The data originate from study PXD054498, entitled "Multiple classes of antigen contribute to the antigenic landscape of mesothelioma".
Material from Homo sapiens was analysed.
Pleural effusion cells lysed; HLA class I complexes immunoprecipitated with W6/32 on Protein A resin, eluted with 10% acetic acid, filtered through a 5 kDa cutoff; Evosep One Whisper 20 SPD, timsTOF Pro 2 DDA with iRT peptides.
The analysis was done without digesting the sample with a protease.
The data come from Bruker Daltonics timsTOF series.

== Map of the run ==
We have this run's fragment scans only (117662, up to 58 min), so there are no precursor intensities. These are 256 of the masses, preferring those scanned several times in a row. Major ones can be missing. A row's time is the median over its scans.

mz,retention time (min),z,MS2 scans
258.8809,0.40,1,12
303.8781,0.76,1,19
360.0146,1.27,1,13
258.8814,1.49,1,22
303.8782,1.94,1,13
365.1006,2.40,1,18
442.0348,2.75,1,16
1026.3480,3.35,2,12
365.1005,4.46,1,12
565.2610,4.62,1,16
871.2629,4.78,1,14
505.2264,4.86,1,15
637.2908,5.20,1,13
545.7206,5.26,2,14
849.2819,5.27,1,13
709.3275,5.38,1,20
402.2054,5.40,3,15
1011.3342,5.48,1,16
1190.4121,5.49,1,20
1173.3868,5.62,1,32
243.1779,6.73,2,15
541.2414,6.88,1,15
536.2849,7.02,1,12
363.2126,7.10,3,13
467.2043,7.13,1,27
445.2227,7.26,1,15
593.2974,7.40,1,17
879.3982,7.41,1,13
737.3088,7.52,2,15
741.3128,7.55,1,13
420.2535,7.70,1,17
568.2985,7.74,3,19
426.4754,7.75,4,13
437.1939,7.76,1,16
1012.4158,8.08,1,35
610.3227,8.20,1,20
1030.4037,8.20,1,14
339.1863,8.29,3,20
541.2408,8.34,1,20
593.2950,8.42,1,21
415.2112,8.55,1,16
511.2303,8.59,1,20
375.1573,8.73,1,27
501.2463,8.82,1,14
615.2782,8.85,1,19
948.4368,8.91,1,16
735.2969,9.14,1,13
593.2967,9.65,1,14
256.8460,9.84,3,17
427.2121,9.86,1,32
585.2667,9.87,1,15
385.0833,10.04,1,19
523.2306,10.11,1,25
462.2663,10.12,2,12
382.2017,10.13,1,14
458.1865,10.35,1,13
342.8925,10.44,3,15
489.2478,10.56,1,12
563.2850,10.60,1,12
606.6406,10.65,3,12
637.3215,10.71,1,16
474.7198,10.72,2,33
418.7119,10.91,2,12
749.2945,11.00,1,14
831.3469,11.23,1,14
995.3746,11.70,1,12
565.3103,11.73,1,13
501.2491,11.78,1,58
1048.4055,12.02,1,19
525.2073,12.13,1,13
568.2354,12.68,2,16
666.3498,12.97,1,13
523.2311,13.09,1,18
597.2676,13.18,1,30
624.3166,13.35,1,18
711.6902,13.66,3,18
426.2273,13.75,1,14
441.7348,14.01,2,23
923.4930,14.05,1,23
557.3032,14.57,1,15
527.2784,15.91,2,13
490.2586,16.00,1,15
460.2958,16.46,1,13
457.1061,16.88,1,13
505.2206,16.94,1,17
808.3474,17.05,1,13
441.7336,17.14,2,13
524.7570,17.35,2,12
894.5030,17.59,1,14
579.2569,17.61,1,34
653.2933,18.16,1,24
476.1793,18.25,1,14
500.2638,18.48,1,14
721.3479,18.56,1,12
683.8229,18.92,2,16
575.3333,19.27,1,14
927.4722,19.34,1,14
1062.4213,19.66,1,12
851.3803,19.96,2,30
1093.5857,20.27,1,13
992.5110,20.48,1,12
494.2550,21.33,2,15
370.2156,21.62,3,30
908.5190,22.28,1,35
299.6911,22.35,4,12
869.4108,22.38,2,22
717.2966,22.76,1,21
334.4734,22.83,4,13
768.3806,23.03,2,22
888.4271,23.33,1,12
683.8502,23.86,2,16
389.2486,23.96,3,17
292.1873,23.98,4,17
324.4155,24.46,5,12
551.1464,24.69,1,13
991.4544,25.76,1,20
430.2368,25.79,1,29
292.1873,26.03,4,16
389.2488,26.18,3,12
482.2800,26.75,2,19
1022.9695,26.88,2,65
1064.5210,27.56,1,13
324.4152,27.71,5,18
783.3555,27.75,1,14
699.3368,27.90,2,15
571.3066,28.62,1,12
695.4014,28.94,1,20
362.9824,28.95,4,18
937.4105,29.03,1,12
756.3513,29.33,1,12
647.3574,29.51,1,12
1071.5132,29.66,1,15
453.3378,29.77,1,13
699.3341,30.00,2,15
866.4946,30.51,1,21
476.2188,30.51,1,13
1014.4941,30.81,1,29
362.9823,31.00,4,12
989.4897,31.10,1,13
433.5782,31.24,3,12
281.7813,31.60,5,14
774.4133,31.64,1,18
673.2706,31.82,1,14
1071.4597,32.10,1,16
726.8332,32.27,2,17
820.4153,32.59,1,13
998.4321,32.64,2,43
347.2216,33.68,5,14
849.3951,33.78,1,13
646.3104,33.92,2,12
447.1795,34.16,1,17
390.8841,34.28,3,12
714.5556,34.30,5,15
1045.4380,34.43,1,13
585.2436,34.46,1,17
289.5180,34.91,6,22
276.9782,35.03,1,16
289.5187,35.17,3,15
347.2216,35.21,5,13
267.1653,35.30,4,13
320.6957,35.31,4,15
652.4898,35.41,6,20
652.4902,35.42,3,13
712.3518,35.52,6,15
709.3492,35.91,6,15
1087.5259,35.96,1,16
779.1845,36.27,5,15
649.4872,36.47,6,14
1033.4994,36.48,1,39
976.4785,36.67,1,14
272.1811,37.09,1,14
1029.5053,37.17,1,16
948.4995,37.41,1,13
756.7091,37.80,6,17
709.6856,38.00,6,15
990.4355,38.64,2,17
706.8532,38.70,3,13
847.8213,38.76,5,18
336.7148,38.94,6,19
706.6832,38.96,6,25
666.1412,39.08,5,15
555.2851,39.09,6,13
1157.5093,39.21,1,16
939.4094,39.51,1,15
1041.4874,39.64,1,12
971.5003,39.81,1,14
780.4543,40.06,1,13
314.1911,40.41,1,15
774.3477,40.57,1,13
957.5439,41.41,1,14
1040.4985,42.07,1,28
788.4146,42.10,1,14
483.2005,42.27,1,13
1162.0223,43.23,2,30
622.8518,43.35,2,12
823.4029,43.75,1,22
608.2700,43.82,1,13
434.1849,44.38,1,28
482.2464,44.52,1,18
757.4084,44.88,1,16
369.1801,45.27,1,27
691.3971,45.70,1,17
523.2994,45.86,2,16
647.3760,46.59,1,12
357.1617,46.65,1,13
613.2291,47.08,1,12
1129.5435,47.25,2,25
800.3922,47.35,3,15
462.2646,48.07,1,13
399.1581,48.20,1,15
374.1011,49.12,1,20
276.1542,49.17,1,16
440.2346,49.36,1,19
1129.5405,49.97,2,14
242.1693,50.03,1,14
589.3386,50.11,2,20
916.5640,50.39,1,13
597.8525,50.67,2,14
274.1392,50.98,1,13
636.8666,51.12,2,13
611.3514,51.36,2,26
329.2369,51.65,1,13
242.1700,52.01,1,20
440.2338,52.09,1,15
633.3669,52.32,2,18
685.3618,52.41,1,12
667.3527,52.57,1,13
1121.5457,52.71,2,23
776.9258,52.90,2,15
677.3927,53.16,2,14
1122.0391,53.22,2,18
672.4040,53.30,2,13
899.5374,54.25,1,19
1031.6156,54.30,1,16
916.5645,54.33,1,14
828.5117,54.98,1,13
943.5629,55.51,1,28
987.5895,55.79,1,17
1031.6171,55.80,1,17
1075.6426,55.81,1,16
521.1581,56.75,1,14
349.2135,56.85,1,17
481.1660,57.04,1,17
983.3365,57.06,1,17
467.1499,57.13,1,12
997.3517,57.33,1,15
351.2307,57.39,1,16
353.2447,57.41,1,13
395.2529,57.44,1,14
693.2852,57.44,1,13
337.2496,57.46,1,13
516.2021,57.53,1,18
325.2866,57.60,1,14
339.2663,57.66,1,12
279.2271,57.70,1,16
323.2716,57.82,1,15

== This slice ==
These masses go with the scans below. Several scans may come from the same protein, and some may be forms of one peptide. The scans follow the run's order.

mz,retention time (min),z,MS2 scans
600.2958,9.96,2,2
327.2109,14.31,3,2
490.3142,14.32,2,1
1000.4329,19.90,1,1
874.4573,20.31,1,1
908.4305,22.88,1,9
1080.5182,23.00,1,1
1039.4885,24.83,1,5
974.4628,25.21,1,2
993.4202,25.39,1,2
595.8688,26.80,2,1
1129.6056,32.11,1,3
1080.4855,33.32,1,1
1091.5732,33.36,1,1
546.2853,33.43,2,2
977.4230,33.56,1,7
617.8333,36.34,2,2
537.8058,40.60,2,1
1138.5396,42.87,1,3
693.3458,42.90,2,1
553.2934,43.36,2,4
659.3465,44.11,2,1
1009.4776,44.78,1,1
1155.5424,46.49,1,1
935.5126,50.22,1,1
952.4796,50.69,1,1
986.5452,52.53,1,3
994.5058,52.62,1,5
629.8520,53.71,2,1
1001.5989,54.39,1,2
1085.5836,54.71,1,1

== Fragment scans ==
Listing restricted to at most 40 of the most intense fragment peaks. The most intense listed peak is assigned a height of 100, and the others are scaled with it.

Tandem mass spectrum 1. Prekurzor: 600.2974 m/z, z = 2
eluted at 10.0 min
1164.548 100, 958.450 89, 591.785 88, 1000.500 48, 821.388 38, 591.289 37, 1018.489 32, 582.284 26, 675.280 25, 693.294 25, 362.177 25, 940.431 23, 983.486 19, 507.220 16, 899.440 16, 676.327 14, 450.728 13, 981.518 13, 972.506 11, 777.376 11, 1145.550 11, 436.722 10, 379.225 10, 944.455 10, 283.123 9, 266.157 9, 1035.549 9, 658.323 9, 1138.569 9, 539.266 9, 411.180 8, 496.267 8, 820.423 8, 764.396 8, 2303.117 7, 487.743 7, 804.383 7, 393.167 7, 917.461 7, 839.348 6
Matched peaks:
- y2 +TY, 283.123
- y4 +SH, 507.220
- y5 +W, 693.294
- y6 +K, 821.388
- y7 +H, 958.450
- b7, 917.461
- b8 +T, 1018.489
- y5-H2O, 675.280
- y6-NH3, 804.383
- y7-H2O, 940.431
- b3-NH3, 362.177
- b5-NH3, 676.327
- b7-H2O, 899.440
- b7-NH3++, 450.728
- b8-H2O, 1000.500
- precursor-H2O++, 591.289
- precursor-NH3++, 591.785
- internal HK, 266.157
- internal WSH-H2O, 393.167
- internal WSH, 411.180
- internal HKWS, 539.266
ID: QIHKWSHTY, 0.99

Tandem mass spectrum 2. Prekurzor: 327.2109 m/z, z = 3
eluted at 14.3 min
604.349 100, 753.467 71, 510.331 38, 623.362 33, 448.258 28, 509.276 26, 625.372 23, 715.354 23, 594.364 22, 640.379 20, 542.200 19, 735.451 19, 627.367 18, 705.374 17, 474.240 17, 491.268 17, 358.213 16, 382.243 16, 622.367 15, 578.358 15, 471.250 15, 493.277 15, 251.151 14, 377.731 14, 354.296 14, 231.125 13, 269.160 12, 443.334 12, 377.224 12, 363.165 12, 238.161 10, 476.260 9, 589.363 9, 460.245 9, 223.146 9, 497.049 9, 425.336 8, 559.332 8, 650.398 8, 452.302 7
Matched peaks:
- y3 +HIL, 382.243
- y4 +K, 510.331
- y5 +D, 625.372
- y6 +K, 753.467
- y6++, 377.224
- b6, 735.451
- b4-H2O, 452.302
- internal KDKH, 509.276
ID: IIKDKHIL, 0.99

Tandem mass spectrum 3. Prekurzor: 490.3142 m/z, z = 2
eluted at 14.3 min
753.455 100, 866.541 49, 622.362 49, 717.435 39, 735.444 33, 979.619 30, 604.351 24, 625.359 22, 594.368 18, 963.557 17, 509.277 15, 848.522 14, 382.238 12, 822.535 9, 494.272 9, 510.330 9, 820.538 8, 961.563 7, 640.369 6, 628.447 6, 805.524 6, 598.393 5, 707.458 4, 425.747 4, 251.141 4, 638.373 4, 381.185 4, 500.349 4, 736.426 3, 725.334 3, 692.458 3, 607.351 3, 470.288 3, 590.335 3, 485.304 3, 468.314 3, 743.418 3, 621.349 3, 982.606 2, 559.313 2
Same neutral mass as scan 2, at another charge and at about the same time. Recurring here: that scan's b6, y3, y4, y5 and y6.
Matched peaks:
- y3 +HIL, 382.238
- y4 +K, 510.330
- y5 +D, 625.359
- y6 +K, 753.455
- y7 +I, 866.541
- b4, 470.288
- b5 +K, 598.393
- b6 +H, 735.444
- b7 +I, 848.522
- y5-H2O, 607.351
- y6-NH3, 736.426
- b6-H2O, 717.435
- a7, 820.538
- precursor, 979.619
- internal DKH, 381.185
- internal IKDK, 485.304
- internal DKHI, 494.272
- internal KDKH, 509.277
ID: IIKDKHIL, 0.99

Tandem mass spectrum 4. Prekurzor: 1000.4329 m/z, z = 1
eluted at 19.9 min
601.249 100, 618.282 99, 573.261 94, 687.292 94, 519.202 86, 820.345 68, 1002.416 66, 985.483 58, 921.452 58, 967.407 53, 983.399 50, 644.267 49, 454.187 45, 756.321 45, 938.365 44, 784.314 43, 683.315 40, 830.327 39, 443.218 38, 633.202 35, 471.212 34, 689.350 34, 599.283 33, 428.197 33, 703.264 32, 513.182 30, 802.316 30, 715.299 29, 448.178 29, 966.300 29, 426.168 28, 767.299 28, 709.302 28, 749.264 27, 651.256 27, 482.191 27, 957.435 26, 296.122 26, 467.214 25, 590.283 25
Matched peaks:
- y2 +NY, 296.122
- y5 +NFS, 644.267
- y6 +A, 715.299
- y7 +D, 830.327
- b5, 471.212
- b6 +F, 618.282
- b5-NH3, 454.187
- b6-NH3, 601.249
- a5, 443.218
- a6, 590.283
- precursor-NH3, 983.399
- internal DANF, 448.178
ID: VADANFSNY, 0.99

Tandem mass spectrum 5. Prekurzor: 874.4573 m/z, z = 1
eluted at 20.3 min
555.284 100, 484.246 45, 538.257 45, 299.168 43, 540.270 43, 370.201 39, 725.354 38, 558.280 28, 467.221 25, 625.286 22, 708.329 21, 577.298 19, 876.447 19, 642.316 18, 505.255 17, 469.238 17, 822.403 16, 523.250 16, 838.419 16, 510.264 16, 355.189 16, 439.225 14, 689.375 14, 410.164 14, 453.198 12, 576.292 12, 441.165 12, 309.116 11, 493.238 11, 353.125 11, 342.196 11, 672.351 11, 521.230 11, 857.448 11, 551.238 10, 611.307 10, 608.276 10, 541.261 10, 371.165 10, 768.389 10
Matched peaks:
- y5, 505.255
- y6 +A, 576.292
- y7 +I, 689.375
- b3 +NAI, 299.168
- b4 +A, 370.201
- b5 +N, 484.246
- b6 +A, 555.284
- b7 +S, 642.316
- y6-H2O, 558.280
- y7-NH3, 672.351
- b5-NH3, 467.221
- b6-NH3, 538.257
- b7-NH3, 625.286
- b8-H2O, 725.354
ID: NAIANASTL, 0.99

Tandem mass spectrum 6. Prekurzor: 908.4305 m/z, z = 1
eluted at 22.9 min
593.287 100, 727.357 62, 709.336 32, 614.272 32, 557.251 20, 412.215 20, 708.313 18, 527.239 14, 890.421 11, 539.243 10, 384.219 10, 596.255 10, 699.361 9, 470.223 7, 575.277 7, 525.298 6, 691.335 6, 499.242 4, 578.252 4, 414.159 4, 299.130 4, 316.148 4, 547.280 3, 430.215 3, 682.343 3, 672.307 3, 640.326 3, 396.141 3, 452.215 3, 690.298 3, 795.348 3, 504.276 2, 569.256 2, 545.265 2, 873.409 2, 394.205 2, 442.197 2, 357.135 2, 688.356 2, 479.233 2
Matched peaks:
- y6, 593.287
- y7 +D, 708.313
- y8 +S, 795.348
- b3 +LSD, 316.148
- b5 +PG, 470.223
- b6 +S, 557.251
- b7 +G, 614.272
- b8 +L, 727.357
- y6-H2O, 575.277
- y7-H2O, 690.298
- b5-H2O, 452.215
- b6-H2O, 539.243
- a8, 699.361
- precursor-H2O, 890.421
- internal PGSG, 299.130
- internal SDPG, 357.135
- internal PGSGL, 412.215
ID: LSDPGSGLY, 0.99

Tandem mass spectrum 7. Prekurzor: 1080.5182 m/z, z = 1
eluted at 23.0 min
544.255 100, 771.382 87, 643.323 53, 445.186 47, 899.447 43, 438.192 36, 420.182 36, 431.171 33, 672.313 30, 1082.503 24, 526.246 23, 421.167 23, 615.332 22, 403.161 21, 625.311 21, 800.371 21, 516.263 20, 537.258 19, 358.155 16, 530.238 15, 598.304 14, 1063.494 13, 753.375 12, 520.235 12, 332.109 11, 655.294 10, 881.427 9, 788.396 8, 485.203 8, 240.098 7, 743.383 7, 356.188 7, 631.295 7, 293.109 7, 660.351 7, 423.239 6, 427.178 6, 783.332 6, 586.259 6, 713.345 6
Matched peaks:
- y3 +QQY, 438.192
- y4 +V, 537.258
- b4, 431.171
- b5 +L, 544.255
- b6 +V, 643.323
- b7 +Q, 771.382
- b8 +Q, 899.447
- y3-H2O, 420.182
- y4-NH3, 520.235
- b5-H2O, 526.246
- b6-H2O, 625.311
- b7-H2O, 753.375
- b8-H2O, 881.427
- a5, 516.263
- a6, 615.332
- a7, 743.383
- precursor-NH3, 1063.494
- internal SDE, 332.109
- internal VQQ, 356.188
- internal DEL, 358.155
- internal SDEL, 445.186
ID: VSDELVQQY, 0.99

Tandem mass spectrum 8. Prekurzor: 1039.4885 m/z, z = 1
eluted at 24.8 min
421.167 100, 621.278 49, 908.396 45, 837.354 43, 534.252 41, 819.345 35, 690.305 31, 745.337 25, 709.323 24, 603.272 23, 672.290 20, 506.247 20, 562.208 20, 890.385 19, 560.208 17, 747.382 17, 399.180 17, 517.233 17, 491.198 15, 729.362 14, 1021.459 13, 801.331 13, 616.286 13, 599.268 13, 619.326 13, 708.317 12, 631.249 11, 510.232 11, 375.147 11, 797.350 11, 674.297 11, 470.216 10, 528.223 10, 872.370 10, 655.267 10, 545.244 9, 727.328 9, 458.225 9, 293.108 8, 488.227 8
Matched peaks:
- y5, 506.247
- y6 +L, 619.326
- y7 +Q, 747.382
- b2 +YE, 293.108
- b3 +Q, 421.167
- b4 +L, 534.252
- b5 +S, 621.278
- b6 +S, 708.317
- b7 +E, 837.354
- b8 +A, 908.396
- y5-H2O, 488.227
- y7-H2O, 729.362
- b4-NH3, 517.233
- b5-H2O, 603.272
- b6-H2O, 690.305
- b7-H2O, 819.345
- b8-H2O, 890.385
- precursor-H2O, 1021.459
- internal SSEA, 375.147
- internal EQLS, 458.225
ID: YEQLSSEAL, 0.99

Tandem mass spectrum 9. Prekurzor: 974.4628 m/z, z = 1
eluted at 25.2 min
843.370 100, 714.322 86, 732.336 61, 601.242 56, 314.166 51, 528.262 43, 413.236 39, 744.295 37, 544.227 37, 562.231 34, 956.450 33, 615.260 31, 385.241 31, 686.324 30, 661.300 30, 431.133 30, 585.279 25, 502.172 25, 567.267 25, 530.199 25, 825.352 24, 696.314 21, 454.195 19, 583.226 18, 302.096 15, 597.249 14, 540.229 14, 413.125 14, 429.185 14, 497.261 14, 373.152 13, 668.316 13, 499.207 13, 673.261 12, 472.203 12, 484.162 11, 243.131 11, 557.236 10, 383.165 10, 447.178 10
Matched peaks:
- y5, 562.231
- y6 +V, 661.300
- y7 +A, 732.336
- b2 +IE, 243.131
- b3 +A, 314.166
- b4 +V, 413.236
- b5 +D, 528.262
- b6 +G, 585.279
- b7 +E, 714.322
- b8 +E, 843.370
- y5-H2O, 544.227
- b6-H2O, 567.267
- b7-H2O, 696.314
- b8-H2O, 825.352
- a4, 385.241
- a7, 686.324
- precursor-H2O, 956.450
- internal DGE, 302.096
- internal DGEE, 431.133
ID: IEAVDGEEL, 0.99

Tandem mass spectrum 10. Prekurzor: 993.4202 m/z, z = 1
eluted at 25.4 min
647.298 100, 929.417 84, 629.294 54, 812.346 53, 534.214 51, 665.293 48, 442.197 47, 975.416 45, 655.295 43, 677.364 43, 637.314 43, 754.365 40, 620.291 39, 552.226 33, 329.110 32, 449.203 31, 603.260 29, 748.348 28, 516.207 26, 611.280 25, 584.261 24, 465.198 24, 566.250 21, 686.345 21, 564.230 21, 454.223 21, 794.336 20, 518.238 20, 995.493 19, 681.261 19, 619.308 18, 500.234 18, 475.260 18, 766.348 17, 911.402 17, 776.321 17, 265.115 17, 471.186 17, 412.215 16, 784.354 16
Matched peaks:
- y2 +M(+15.99)Y, 329.110
- y3 +L, 442.197
- b4, 465.198
- b5 +S, 552.226
- b6 +L, 665.293
- b7 +M(+15.99), 812.346
- y2-CH4SO, 265.115
- b5-H2O, 534.214
- b6-H2O, 647.298
- b7-CH4SO, 748.348
- b7-H2O, 794.336
- a6, 637.314
- a7, 784.354
- precursor-CH4SO, 929.417
- precursor-H2O, 975.416
- internal TSLM(+15.99), 449.203
ID: FTDTSLM(+15.99)Y, 0.99
Likely also present: NSDPGLAVGY/1 at m/z 992.46, with b5 471.186, b6 584.261, b7 655.295, b8 754.365

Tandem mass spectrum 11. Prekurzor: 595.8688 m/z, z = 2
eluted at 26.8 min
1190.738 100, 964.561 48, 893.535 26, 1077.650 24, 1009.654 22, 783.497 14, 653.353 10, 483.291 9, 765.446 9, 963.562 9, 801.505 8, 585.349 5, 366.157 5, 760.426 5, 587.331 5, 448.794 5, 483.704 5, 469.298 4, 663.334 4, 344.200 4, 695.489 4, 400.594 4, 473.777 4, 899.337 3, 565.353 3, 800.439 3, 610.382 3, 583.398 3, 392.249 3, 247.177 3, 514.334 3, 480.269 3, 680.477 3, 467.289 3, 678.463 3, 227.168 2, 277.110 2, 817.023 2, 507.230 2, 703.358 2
Matched peaks:
- y5, 765.446
- y6 +K, 893.535
- y7 +A, 964.561
- y8 +L, 1077.650
- b2 +IL, 227.168
- b6, 695.489
- b8 +WK, 1009.654
- b6-NH3, 678.463
- precursor, 1190.738
ID: ILAKIRWKY, 0.99

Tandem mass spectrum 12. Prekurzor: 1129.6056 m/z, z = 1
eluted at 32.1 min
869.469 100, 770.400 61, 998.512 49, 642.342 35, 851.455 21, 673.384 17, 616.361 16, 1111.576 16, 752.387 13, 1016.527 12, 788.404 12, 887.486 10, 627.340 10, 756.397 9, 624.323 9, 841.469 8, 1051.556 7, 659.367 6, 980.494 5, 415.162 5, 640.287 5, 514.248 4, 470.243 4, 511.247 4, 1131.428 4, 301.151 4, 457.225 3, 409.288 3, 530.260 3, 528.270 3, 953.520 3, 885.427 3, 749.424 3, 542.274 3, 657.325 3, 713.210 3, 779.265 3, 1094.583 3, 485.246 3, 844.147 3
Matched peaks:
- y5, 616.361
- y6 +G, 673.384
- y7 +D, 788.404
- y8 +V, 887.486
- y9 +E, 1016.527
- b4, 457.225
- b5 +G, 514.248
- b6 +K, 642.342
- b7 +Q, 770.400
- b8 +V, 869.469
- b9 +E, 998.512
- b6-H2O, 624.323
- b7-H2O, 752.387
- b8-H2O, 851.455
- b9-H2O, 980.494
- a8, 841.469
- internal DGK, 301.151
ID: IEVDGKQVEL, 0.99

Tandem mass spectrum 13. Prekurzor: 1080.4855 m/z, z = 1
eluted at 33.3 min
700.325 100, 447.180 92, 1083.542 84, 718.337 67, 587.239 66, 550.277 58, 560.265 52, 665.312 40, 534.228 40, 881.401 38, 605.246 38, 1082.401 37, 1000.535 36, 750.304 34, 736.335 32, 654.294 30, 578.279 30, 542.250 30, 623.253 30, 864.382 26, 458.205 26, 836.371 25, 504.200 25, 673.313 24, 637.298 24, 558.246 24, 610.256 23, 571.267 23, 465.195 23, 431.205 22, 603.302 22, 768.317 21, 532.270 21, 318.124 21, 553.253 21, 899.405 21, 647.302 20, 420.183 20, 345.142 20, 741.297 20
Matched peaks:
- y2 +YY, 345.142
- b4, 465.195
- b5 +I, 578.279
- b6 +S, 665.312
- b7 +A, 736.335
- b8 +Y, 899.405
- b4-H2O, 447.180
- b5-H2O, 560.265
- b6-H2O, 647.302
- b7-H2O, 718.337
- b8-H2O, 881.401
- a5, 550.277
- internal SET, 318.124
- internal SETI, 431.205
ID: FSETISAYY, 0.99

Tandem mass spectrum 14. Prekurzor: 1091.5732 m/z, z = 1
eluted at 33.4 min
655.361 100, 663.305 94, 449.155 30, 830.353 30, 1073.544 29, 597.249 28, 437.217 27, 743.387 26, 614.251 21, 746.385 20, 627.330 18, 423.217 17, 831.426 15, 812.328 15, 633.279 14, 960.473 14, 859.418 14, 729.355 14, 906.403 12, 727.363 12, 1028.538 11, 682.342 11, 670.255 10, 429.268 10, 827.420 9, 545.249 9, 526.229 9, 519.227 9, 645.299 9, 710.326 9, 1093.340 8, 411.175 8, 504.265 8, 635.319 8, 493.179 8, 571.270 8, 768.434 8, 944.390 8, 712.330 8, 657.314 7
Matched peaks:
- y4, 429.268
- y6 +PE, 655.361
- b6, 663.305
- b8 +PV, 859.418
- b9 +T, 960.473
- b6-H2O, 645.299
- a6, 635.319
- a8, 831.426
- internal PEPV, 423.217
ID: HEGLPEPVTL, 0.99

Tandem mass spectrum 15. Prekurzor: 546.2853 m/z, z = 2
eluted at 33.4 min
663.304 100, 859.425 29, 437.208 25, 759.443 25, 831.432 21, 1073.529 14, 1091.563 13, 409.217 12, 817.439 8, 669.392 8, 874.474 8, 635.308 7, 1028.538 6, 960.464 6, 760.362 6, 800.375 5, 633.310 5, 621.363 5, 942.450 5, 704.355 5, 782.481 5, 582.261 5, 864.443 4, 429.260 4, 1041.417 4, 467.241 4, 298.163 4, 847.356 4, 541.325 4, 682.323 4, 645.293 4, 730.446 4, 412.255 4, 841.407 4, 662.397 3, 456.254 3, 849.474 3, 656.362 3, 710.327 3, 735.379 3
Same neutral mass as scan 14, in a different charge state and at about the same time. The peaks in common include scan 14's b6, b8, b9 and y4.
Matched peaks:
- y4, 429.260
- b4, 437.208
- b6 +PE, 663.304
- b7 +P, 760.362
- b8 +V, 859.425
- b9 +T, 960.464
- b6-H2O, 645.293
- b8-H2O, 841.407
- b9-H2O, 942.450
- a4, 409.217
- a6, 635.308
- a8, 831.432
- precursor, 1091.563
ID: HEGLPEPVTL, 0.99

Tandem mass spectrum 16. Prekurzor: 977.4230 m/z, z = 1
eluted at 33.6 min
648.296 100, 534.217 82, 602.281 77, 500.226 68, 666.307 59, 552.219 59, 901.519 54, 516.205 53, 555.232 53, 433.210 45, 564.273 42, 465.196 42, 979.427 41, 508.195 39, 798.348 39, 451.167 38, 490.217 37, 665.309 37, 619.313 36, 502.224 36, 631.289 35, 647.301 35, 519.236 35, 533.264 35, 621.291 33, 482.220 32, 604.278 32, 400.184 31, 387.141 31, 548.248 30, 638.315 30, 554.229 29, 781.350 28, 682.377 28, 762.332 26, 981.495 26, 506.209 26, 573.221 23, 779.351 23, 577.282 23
Compared with scan 10, this peptide measures about 16.00 Da lighter. The peaks in common include that scan's b4, b5 and b6.
Matched peaks:
- b4, 465.196
- b5 +S, 552.219
- b6 +L, 665.309
- b5-H2O, 534.217
- b6-H2O, 647.301
ID: FTDTSLMY, 0.90

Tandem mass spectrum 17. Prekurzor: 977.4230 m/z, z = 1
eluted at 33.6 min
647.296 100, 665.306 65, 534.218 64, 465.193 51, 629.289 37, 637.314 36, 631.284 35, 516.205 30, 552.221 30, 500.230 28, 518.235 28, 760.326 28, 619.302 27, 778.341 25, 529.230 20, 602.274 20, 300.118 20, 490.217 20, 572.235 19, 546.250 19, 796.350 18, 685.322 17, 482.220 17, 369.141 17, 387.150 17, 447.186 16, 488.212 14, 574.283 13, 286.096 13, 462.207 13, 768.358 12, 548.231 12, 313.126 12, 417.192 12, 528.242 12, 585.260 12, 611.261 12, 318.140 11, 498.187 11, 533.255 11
The same precursor as scan 16 and at about the same time. Recurring here: that scan's b4, b5 and b6.
Matched peaks:
- y2 +MY, 313.126
- b4, 465.193
- b5 +S, 552.221
- b6 +L, 665.306
- b7 +M, 796.350
- b4-H2O, 447.186
- b5-H2O, 534.218
- b6-H2O, 647.296
- b7-H2O, 778.341
- a6, 637.314
- a7, 768.358
- internal DTSL, 417.192
ID: FTDTSLMY, 0.98

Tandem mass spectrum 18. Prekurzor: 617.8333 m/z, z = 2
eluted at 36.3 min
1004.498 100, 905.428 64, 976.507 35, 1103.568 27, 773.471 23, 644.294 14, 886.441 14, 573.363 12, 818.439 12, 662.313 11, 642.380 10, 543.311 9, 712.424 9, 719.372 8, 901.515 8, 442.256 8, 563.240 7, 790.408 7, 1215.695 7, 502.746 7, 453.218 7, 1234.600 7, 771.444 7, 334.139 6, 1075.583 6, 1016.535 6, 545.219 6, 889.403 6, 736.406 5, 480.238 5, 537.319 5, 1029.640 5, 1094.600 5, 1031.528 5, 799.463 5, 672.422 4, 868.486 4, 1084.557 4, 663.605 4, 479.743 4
Matched peaks:
- y5, 573.363
- y6 +V, 672.422
- y7 +T, 773.471
- y8 +Q, 901.515
- b3 +GEF, 334.139
- b5 +QT, 563.240
- b6 +V, 662.313
- b7 +K, 790.408
- b8 +D, 905.428
- b8++, 453.218
- b9 +V, 1004.498
- b9++, 502.746
- b10 +V, 1103.568
- y8-H2O++, 442.256
- b6-H2O, 644.294
- a9, 976.507
- a10, 1075.583
ID: GEFQTVKDVVL, 0.99

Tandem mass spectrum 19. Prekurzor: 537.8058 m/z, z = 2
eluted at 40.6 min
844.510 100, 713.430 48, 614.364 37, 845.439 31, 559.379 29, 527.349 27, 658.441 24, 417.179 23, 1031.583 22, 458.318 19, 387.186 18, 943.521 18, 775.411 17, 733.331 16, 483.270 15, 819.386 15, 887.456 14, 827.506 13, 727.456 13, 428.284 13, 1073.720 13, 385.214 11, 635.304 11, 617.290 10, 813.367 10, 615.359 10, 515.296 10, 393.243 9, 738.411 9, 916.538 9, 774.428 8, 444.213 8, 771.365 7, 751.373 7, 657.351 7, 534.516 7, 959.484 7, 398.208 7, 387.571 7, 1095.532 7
Matched peaks:
- y4, 458.318
- y5 +T, 559.379
- y6 +V, 658.441
- y7 +W, 844.510
- b3 +TEW, 417.179
- b5 +VT, 617.290
- b8 +KVV, 943.521
- y7-NH3, 827.506
- internal VTKV, 428.284
- internal WVTK, 515.296
ID: TEWVTKVVL, 0.99

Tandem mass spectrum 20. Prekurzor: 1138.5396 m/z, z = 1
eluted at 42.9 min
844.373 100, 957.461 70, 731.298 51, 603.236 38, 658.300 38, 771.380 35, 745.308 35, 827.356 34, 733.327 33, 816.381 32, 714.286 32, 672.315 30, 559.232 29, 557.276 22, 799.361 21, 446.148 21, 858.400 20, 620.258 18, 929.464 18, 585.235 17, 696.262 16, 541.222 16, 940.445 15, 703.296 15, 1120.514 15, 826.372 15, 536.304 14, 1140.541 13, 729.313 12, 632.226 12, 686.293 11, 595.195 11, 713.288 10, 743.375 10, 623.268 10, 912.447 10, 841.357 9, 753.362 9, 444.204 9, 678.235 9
Matched peaks:
- y4, 536.304
- b5, 603.236
- b6 +Q, 731.298
- b7 +L, 844.373
- b8 +L, 957.461
- b6-H2O, 713.288
- b7-H2O, 826.372
- b7-NH3, 827.356
- a6, 703.296
- a7, 816.381
- a8, 929.464
- precursor-H2O, 1120.514
- internal SDQL, 444.204
- internal DSDQ, 446.148
ID: WVDSDQLLY, 0.99

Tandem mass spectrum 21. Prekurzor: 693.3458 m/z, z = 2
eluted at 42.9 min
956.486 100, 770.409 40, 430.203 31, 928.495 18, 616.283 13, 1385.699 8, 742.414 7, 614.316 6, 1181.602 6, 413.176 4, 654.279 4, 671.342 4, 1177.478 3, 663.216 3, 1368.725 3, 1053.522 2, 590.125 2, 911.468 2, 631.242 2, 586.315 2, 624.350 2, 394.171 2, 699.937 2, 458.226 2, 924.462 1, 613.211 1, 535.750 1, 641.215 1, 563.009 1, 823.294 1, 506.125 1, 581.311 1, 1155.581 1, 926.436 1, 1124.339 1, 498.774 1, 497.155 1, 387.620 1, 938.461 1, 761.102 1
Matched peaks:
- y3 +PQW, 430.203
- y4 +W, 616.283
- b4, 458.226
- b6 +GV, 614.316
- b7 +G, 671.342
- b8 +V, 770.409
- b9 +W, 956.486
- b10 +P, 1053.522
- b11 +Q, 1181.602
- y3-NH3, 413.176
- b9-H2O, 938.461
- a8, 742.414
- a9, 928.495
- precursor, 1385.699
ID: RTAEGVGVWPQW, 0.99

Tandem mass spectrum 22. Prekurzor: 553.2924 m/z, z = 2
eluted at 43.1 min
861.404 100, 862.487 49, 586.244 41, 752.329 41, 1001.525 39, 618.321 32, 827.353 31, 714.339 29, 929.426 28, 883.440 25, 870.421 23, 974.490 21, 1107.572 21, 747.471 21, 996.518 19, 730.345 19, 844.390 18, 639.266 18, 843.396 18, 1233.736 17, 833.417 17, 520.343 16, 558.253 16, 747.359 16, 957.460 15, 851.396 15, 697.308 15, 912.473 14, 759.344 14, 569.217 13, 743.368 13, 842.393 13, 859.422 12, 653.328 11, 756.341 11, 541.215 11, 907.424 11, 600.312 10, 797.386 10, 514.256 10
Matched peaks:
- y4, 520.343
- y6 +NL, 747.471
- y7 +D, 862.487
- b5, 586.244
- b6 +K, 714.339
- b7 +F, 861.404
- b8 +I, 974.490
- b5-NH3, 569.217
- b6-NH3, 697.308
- b7-H2O, 843.396
- b7-NH3, 844.390
- b8-NH3, 957.460
- a5, 558.253
- a7, 833.417
ID: NEDNLKFIL, 0.99

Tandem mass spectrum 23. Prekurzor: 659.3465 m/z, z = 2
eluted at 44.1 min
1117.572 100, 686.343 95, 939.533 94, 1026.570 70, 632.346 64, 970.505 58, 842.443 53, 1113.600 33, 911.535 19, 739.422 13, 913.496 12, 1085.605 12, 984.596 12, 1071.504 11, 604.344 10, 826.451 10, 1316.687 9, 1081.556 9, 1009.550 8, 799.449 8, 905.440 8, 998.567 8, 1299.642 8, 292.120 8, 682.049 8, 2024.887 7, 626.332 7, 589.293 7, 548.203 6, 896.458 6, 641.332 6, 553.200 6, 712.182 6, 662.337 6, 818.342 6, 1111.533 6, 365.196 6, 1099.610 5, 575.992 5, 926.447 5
Matched peaks:
- y5, 589.293
- y6 +P, 686.343
- y7 +R, 842.443
- y8 +Q, 970.505
- y9 +F, 1117.572
- b5, 632.346
- b6++ +P, 365.196
- b7 +P, 826.451
- b8 +I, 939.533
- b9 +S, 1026.570
- b10 +S, 1113.600
- b9-NH3, 1009.550
- a5, 604.344
- a8, 911.535
- a9, 998.567
- a10, 1085.605
ID: SLFQRPPISSW, 0.99

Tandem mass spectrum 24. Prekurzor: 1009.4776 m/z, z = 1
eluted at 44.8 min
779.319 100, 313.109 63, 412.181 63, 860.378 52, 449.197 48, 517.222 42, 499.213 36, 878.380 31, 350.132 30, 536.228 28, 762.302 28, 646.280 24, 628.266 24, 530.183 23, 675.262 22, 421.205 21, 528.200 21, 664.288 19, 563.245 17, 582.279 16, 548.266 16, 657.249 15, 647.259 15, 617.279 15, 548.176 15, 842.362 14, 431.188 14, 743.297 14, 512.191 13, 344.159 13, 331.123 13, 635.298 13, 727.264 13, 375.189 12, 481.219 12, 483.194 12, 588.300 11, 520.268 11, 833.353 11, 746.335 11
Matched peaks:
- b3 +NES, 331.123
- b5 +VS, 517.222
- b6 +F, 664.288
- b7 +D, 779.319
- b8 +V, 878.380
- b4-H2O, 412.181
- b5-H2O, 499.213
- b6-H2O, 646.280
- b6-NH3, 647.259
- b8-H2O, 860.378
- internal SFD, 350.132
- internal SVSF, 421.205
- internal VSFD, 449.197
ID: NESVSFDVL, 0.99

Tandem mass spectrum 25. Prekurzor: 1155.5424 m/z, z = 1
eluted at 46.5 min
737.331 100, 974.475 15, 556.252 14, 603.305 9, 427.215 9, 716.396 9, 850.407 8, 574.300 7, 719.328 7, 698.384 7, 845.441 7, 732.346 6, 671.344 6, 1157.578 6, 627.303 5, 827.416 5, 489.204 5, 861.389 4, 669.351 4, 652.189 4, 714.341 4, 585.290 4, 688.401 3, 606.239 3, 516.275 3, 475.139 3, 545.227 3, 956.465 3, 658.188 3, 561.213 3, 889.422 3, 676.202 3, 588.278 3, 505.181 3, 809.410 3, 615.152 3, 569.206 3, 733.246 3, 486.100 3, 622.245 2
Matched peaks:
- y6, 737.331
- y7 +L, 850.407
- b5, 516.275
- b6 +S, 603.305
- b7 +L, 716.396
- b8 +E, 845.441
- b9 +E, 974.475
- y5-H2O, 622.245
- y6-H2O, 719.328
- b6-H2O, 585.290
- b7-H2O, 698.384
- b8-H2O, 827.416
- b9-H2O, 956.465
- a7, 688.401
- internal PSLE, 427.215
- internal PSLEE, 556.252
ID: FSALPSLEEY, 0.99

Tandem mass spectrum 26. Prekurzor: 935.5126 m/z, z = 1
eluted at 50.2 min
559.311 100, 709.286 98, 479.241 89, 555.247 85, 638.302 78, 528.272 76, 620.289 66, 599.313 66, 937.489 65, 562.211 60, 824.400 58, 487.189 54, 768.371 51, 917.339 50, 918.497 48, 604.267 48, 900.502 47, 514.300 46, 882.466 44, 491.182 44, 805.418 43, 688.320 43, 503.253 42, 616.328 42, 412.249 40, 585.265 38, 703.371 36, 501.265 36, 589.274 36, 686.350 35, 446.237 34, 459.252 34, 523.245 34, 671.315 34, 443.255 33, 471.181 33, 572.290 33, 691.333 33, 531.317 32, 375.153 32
Matched peaks:
- y6, 638.302
- b4, 412.249
- b5 +F, 559.311
- b6 +G, 616.328
- b7 +S, 703.371
- y6-H2O, 620.289
- b6-NH3, 599.313
- b7-NH3, 686.350
- a5, 531.317
- precursor-NH3, 918.497
- internal ALNF, 446.237
ID: LALNFGSTL, 0.95

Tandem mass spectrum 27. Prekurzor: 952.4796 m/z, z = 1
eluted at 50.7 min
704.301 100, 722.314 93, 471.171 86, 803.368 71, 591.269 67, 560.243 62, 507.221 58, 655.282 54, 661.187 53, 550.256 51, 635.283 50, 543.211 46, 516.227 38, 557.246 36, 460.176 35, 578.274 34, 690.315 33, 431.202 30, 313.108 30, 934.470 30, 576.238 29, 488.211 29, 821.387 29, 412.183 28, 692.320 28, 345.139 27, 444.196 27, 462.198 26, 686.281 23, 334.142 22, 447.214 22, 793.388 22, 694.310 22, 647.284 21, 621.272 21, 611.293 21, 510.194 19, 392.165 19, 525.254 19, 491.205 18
Matched peaks:
- y7, 692.320
- b4, 507.221
- b5 +A, 578.274
- b6 +G, 635.283
- b7 +S, 722.314
- b8 +V, 821.387
- b5-H2O, 560.243
- b7-H2O, 704.301
- b8-H2O, 803.368
- a7, 694.310
- a8, 793.388
- precursor-H2O, 934.470
ID: FLMDAGSVL, 0.95

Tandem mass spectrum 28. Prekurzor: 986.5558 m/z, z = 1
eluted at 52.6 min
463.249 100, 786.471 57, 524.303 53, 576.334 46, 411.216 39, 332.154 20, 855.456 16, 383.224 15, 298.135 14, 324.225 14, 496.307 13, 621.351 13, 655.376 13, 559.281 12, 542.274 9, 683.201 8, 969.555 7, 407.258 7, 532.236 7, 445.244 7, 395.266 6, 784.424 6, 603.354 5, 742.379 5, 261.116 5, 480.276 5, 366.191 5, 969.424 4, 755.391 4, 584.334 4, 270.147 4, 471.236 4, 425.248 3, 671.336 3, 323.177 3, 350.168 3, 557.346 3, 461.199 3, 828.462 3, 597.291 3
Matched peaks:
- y3 +YAL, 366.191
- y4 +P, 463.249
- y5 +L, 576.334
- y7 +PI, 786.471
- b3 +AEP, 298.135
- b4 +I, 411.216
- b5 +L, 524.303
- b6 +P, 621.351
- b7 +Y, 784.424
- b8 +A, 855.456
- y4-H2O, 445.244
- b6-H2O, 603.354
- a3, 270.147
- a4, 383.224
- a5, 496.307
- internal PY, 261.116
- internal PIL, 324.225
- internal PYA, 332.154
- internal PILPY, 584.334
- internal PILPYA, 655.376
ID: AEPILPYAL, 0.99

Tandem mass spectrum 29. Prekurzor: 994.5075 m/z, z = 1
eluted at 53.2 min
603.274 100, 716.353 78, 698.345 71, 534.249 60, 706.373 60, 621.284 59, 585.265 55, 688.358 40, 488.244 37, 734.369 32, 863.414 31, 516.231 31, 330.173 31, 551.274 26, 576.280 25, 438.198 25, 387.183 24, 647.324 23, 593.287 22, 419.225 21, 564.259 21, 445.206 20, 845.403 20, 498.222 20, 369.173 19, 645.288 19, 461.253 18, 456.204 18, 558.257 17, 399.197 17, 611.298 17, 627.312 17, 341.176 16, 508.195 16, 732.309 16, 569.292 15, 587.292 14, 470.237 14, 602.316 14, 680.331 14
Matched peaks:
- y4, 461.253
- y5 +D, 576.280
- y6 +A, 647.324
- b4, 419.225
- b5 +D, 534.249
- b6 +S, 621.284
- b7 +I, 734.369
- b8 +E, 863.414
- y5-H2O, 558.257
- b5-H2O, 516.231
- b6-H2O, 603.274
- b7-H2O, 716.353
- b8-H2O, 845.403
- a6, 593.287
- a7, 706.373
- internal SIAD, 387.183
ID: FSIADSIEL, 0.99

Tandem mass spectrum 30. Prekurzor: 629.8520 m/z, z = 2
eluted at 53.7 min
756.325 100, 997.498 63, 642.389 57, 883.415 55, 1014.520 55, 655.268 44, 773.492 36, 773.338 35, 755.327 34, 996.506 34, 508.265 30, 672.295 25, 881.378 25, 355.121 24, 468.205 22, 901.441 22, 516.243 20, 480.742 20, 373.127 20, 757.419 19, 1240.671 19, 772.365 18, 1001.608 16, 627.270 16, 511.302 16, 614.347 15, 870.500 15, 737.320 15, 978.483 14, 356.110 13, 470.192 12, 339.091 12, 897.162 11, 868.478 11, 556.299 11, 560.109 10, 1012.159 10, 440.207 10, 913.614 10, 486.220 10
Matched peaks:
- y6, 773.492
- y8 +DL, 1001.608
- b3 +QED, 373.127
- b4 +L, 486.220
- b5 +W, 672.295
- b6 +T, 773.338
- b7 +K, 901.441
- b8 +I, 1014.520
- b3-H2O, 355.121
- b3-NH3, 356.110
- b4-H2O, 468.205
- b5-NH3, 655.268
- b6-H2O, 755.327
- b6-NH3, 756.325
- b7-H2O, 883.415
- b8-H2O, 996.506
- b8-NH3, 997.498
- internal DLWT, 516.243
ID: QEDLWTKIIL, 0.99

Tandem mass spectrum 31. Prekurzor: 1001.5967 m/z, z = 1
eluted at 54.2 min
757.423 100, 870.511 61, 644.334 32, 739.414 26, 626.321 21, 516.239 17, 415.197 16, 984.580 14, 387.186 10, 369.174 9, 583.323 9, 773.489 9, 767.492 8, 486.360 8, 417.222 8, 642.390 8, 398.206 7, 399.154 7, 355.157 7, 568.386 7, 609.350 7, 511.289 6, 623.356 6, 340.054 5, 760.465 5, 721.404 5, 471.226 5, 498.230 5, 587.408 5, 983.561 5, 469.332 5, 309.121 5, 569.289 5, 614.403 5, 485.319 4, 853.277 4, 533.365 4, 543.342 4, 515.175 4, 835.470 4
Against scan 30, this peptide measures about 257.10 Da lighter. Shared peaks include scan 30's y6. Shifted by that mass: scan 30's b5 to 415.197 (b3 here), b6 to 516.239 (b4 here), b7 to 644.334 (b5 here), b8 to 757.423 (b6 here).
Matched peaks:
- y4, 486.360
- y5 +T, 587.408
- y6 +W, 773.489
- b3 +DLW, 415.197
- b4 +T, 516.239
- b5 +K, 644.334
- b6 +I, 757.423
- b7 +I, 870.511
- y4-NH3, 469.332
- b4-H2O, 498.230
- b5-H2O, 626.321
- b6-H2O, 739.414
- precursor-H2O, 983.561
- precursor-NH3, 984.580
ID: DLWTKIIL, 0.99

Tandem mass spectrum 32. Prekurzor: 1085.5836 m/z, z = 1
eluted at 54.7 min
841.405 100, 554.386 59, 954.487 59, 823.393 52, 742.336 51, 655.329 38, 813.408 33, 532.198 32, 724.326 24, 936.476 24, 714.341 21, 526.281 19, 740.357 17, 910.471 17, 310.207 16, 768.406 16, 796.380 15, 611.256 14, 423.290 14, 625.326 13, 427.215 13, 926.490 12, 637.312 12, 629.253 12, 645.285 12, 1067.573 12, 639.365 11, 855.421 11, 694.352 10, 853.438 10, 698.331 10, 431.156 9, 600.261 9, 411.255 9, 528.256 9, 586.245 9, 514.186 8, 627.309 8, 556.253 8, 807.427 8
Matched peaks:
- y5, 554.386
- b3 +WED, 431.156
- b4 +T, 532.198
- b5 +P, 629.253
- b6 +L, 742.336
- b7 +V, 841.405
- b8 +I, 954.487
- b4-H2O, 514.186
- b6-H2O, 724.326
- b7-H2O, 823.393
- b8-H2O, 936.476
- a6, 714.341
- a7, 813.408
- a8, 926.490
- precursor-H2O, 1067.573
- internal PLV, 310.207
- internal TPLV, 411.255
- internal PLVI, 423.290
- internal DTPL, 427.215
ID: WEDTPLVIL, 0.98

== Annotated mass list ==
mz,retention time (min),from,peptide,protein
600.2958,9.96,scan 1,QIHKWSHTY,PEDS1
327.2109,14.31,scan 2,IIKDKHIL,SMARCA4 (or a close relative)
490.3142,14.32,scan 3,IIKDKHIL,SMARCA4 (or a close relative)
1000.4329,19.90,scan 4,VADANFSNY,TENT5A
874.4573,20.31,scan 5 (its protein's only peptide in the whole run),NAIANASTL,SNRPA1 (rests on one peptide)
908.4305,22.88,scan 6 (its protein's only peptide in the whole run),LSDPGSGLY,DEXI (rests on one peptide)
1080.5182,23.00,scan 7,VSDELVQQY,MED13
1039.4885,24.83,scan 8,YEQLSSEAL,RPL10L (or a close relative)
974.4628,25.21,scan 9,IEAVDGEEL,RABAC1
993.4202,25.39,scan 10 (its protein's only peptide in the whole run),FTDTSLM(+15.99)Y,TGIF1 (rests on one peptide)
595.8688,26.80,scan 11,ILAKIRWKY,SMARCA4 (or a close relative)
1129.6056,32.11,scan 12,IEVDGKQVEL,RHOA (or a close relative)
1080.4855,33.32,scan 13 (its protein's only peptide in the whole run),FSETISAYY,RTEL1 (rests on one peptide)
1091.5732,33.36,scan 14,HEGLPEPVTL,HLA-E
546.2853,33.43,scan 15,HEGLPEPVTL,HLA-E
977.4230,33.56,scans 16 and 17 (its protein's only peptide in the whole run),FTDTSLMY,TGIF1 (rests on one peptide)
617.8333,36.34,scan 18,GEFQTVKDVVL,TENT5A
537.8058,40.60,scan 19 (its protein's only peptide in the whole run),TEWVTKVVL,FBXW2 (rests on one peptide)
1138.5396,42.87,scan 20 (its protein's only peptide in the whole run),WVDSDQLLY,MRPL37 (rests on one peptide)
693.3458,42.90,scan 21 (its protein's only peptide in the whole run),RTAEGVGVWPQW,ARNT (rests on one peptide)
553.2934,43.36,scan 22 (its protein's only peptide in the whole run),NEDNLKFIL,LAMTOR2 (rests on one peptide)
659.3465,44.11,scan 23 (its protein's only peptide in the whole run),SLFQRPPISSW,ZNF589 (rests on one peptide)
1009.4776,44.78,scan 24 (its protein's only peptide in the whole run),NESVSFDVL,OAS2 (rests on one peptide)
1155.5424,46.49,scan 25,FSALPSLEEY,KLF6
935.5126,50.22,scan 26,LALNFGSTL,SLC39A11
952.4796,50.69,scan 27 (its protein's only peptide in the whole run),FLMDAGSVL,SEC24A (rests on one peptide)
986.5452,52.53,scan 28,AEPILPYAL,SLC39A11
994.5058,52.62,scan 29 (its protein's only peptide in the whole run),FSIADSIEL,SHCBP1 (rests on one peptide)
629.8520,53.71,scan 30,QEDLWTKIIL,KLF6
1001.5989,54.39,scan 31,DLWTKIIL,KLF6
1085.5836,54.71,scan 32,WEDTPLVIL,PEDS1

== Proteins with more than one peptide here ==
- Scans 1 and 32: 2 peptides of Plasmanylethanolamine desaturase 1 (PEDS1, A5PLL7). These scans cover residues 70-78 and 184-192 of its 270 residues.
- Scans 2, 3 and 11: 2 peptides of SWI/SNF-related matrix-associated actin-dependent regulator of chromatin subfamily A member 4 (SMARCA4, P51532). These scans cover residues 863-877 of its 1647 residues. Each could also come from a close relative.
- Scans 4 and 18: 2 peptides of Terminal nucleotidyltransferase 5A (TENT5A, Q96IP4). These scans cover residues 152-162 and 411-419 of its 442 residues.
- Scans 25, 30 and 31: 3 peptides of Krueppel-like factor 6 (KLF6, Q99612). These scans cover residues 22-31 and 60-69 of its 283 residues.
- Scans 26 and 28: 2 peptides of Zinc transporter ZIP11 (SLC39A11, Q8N1S5). These scans cover residues 112-120 and 287-295 of its 342 residues.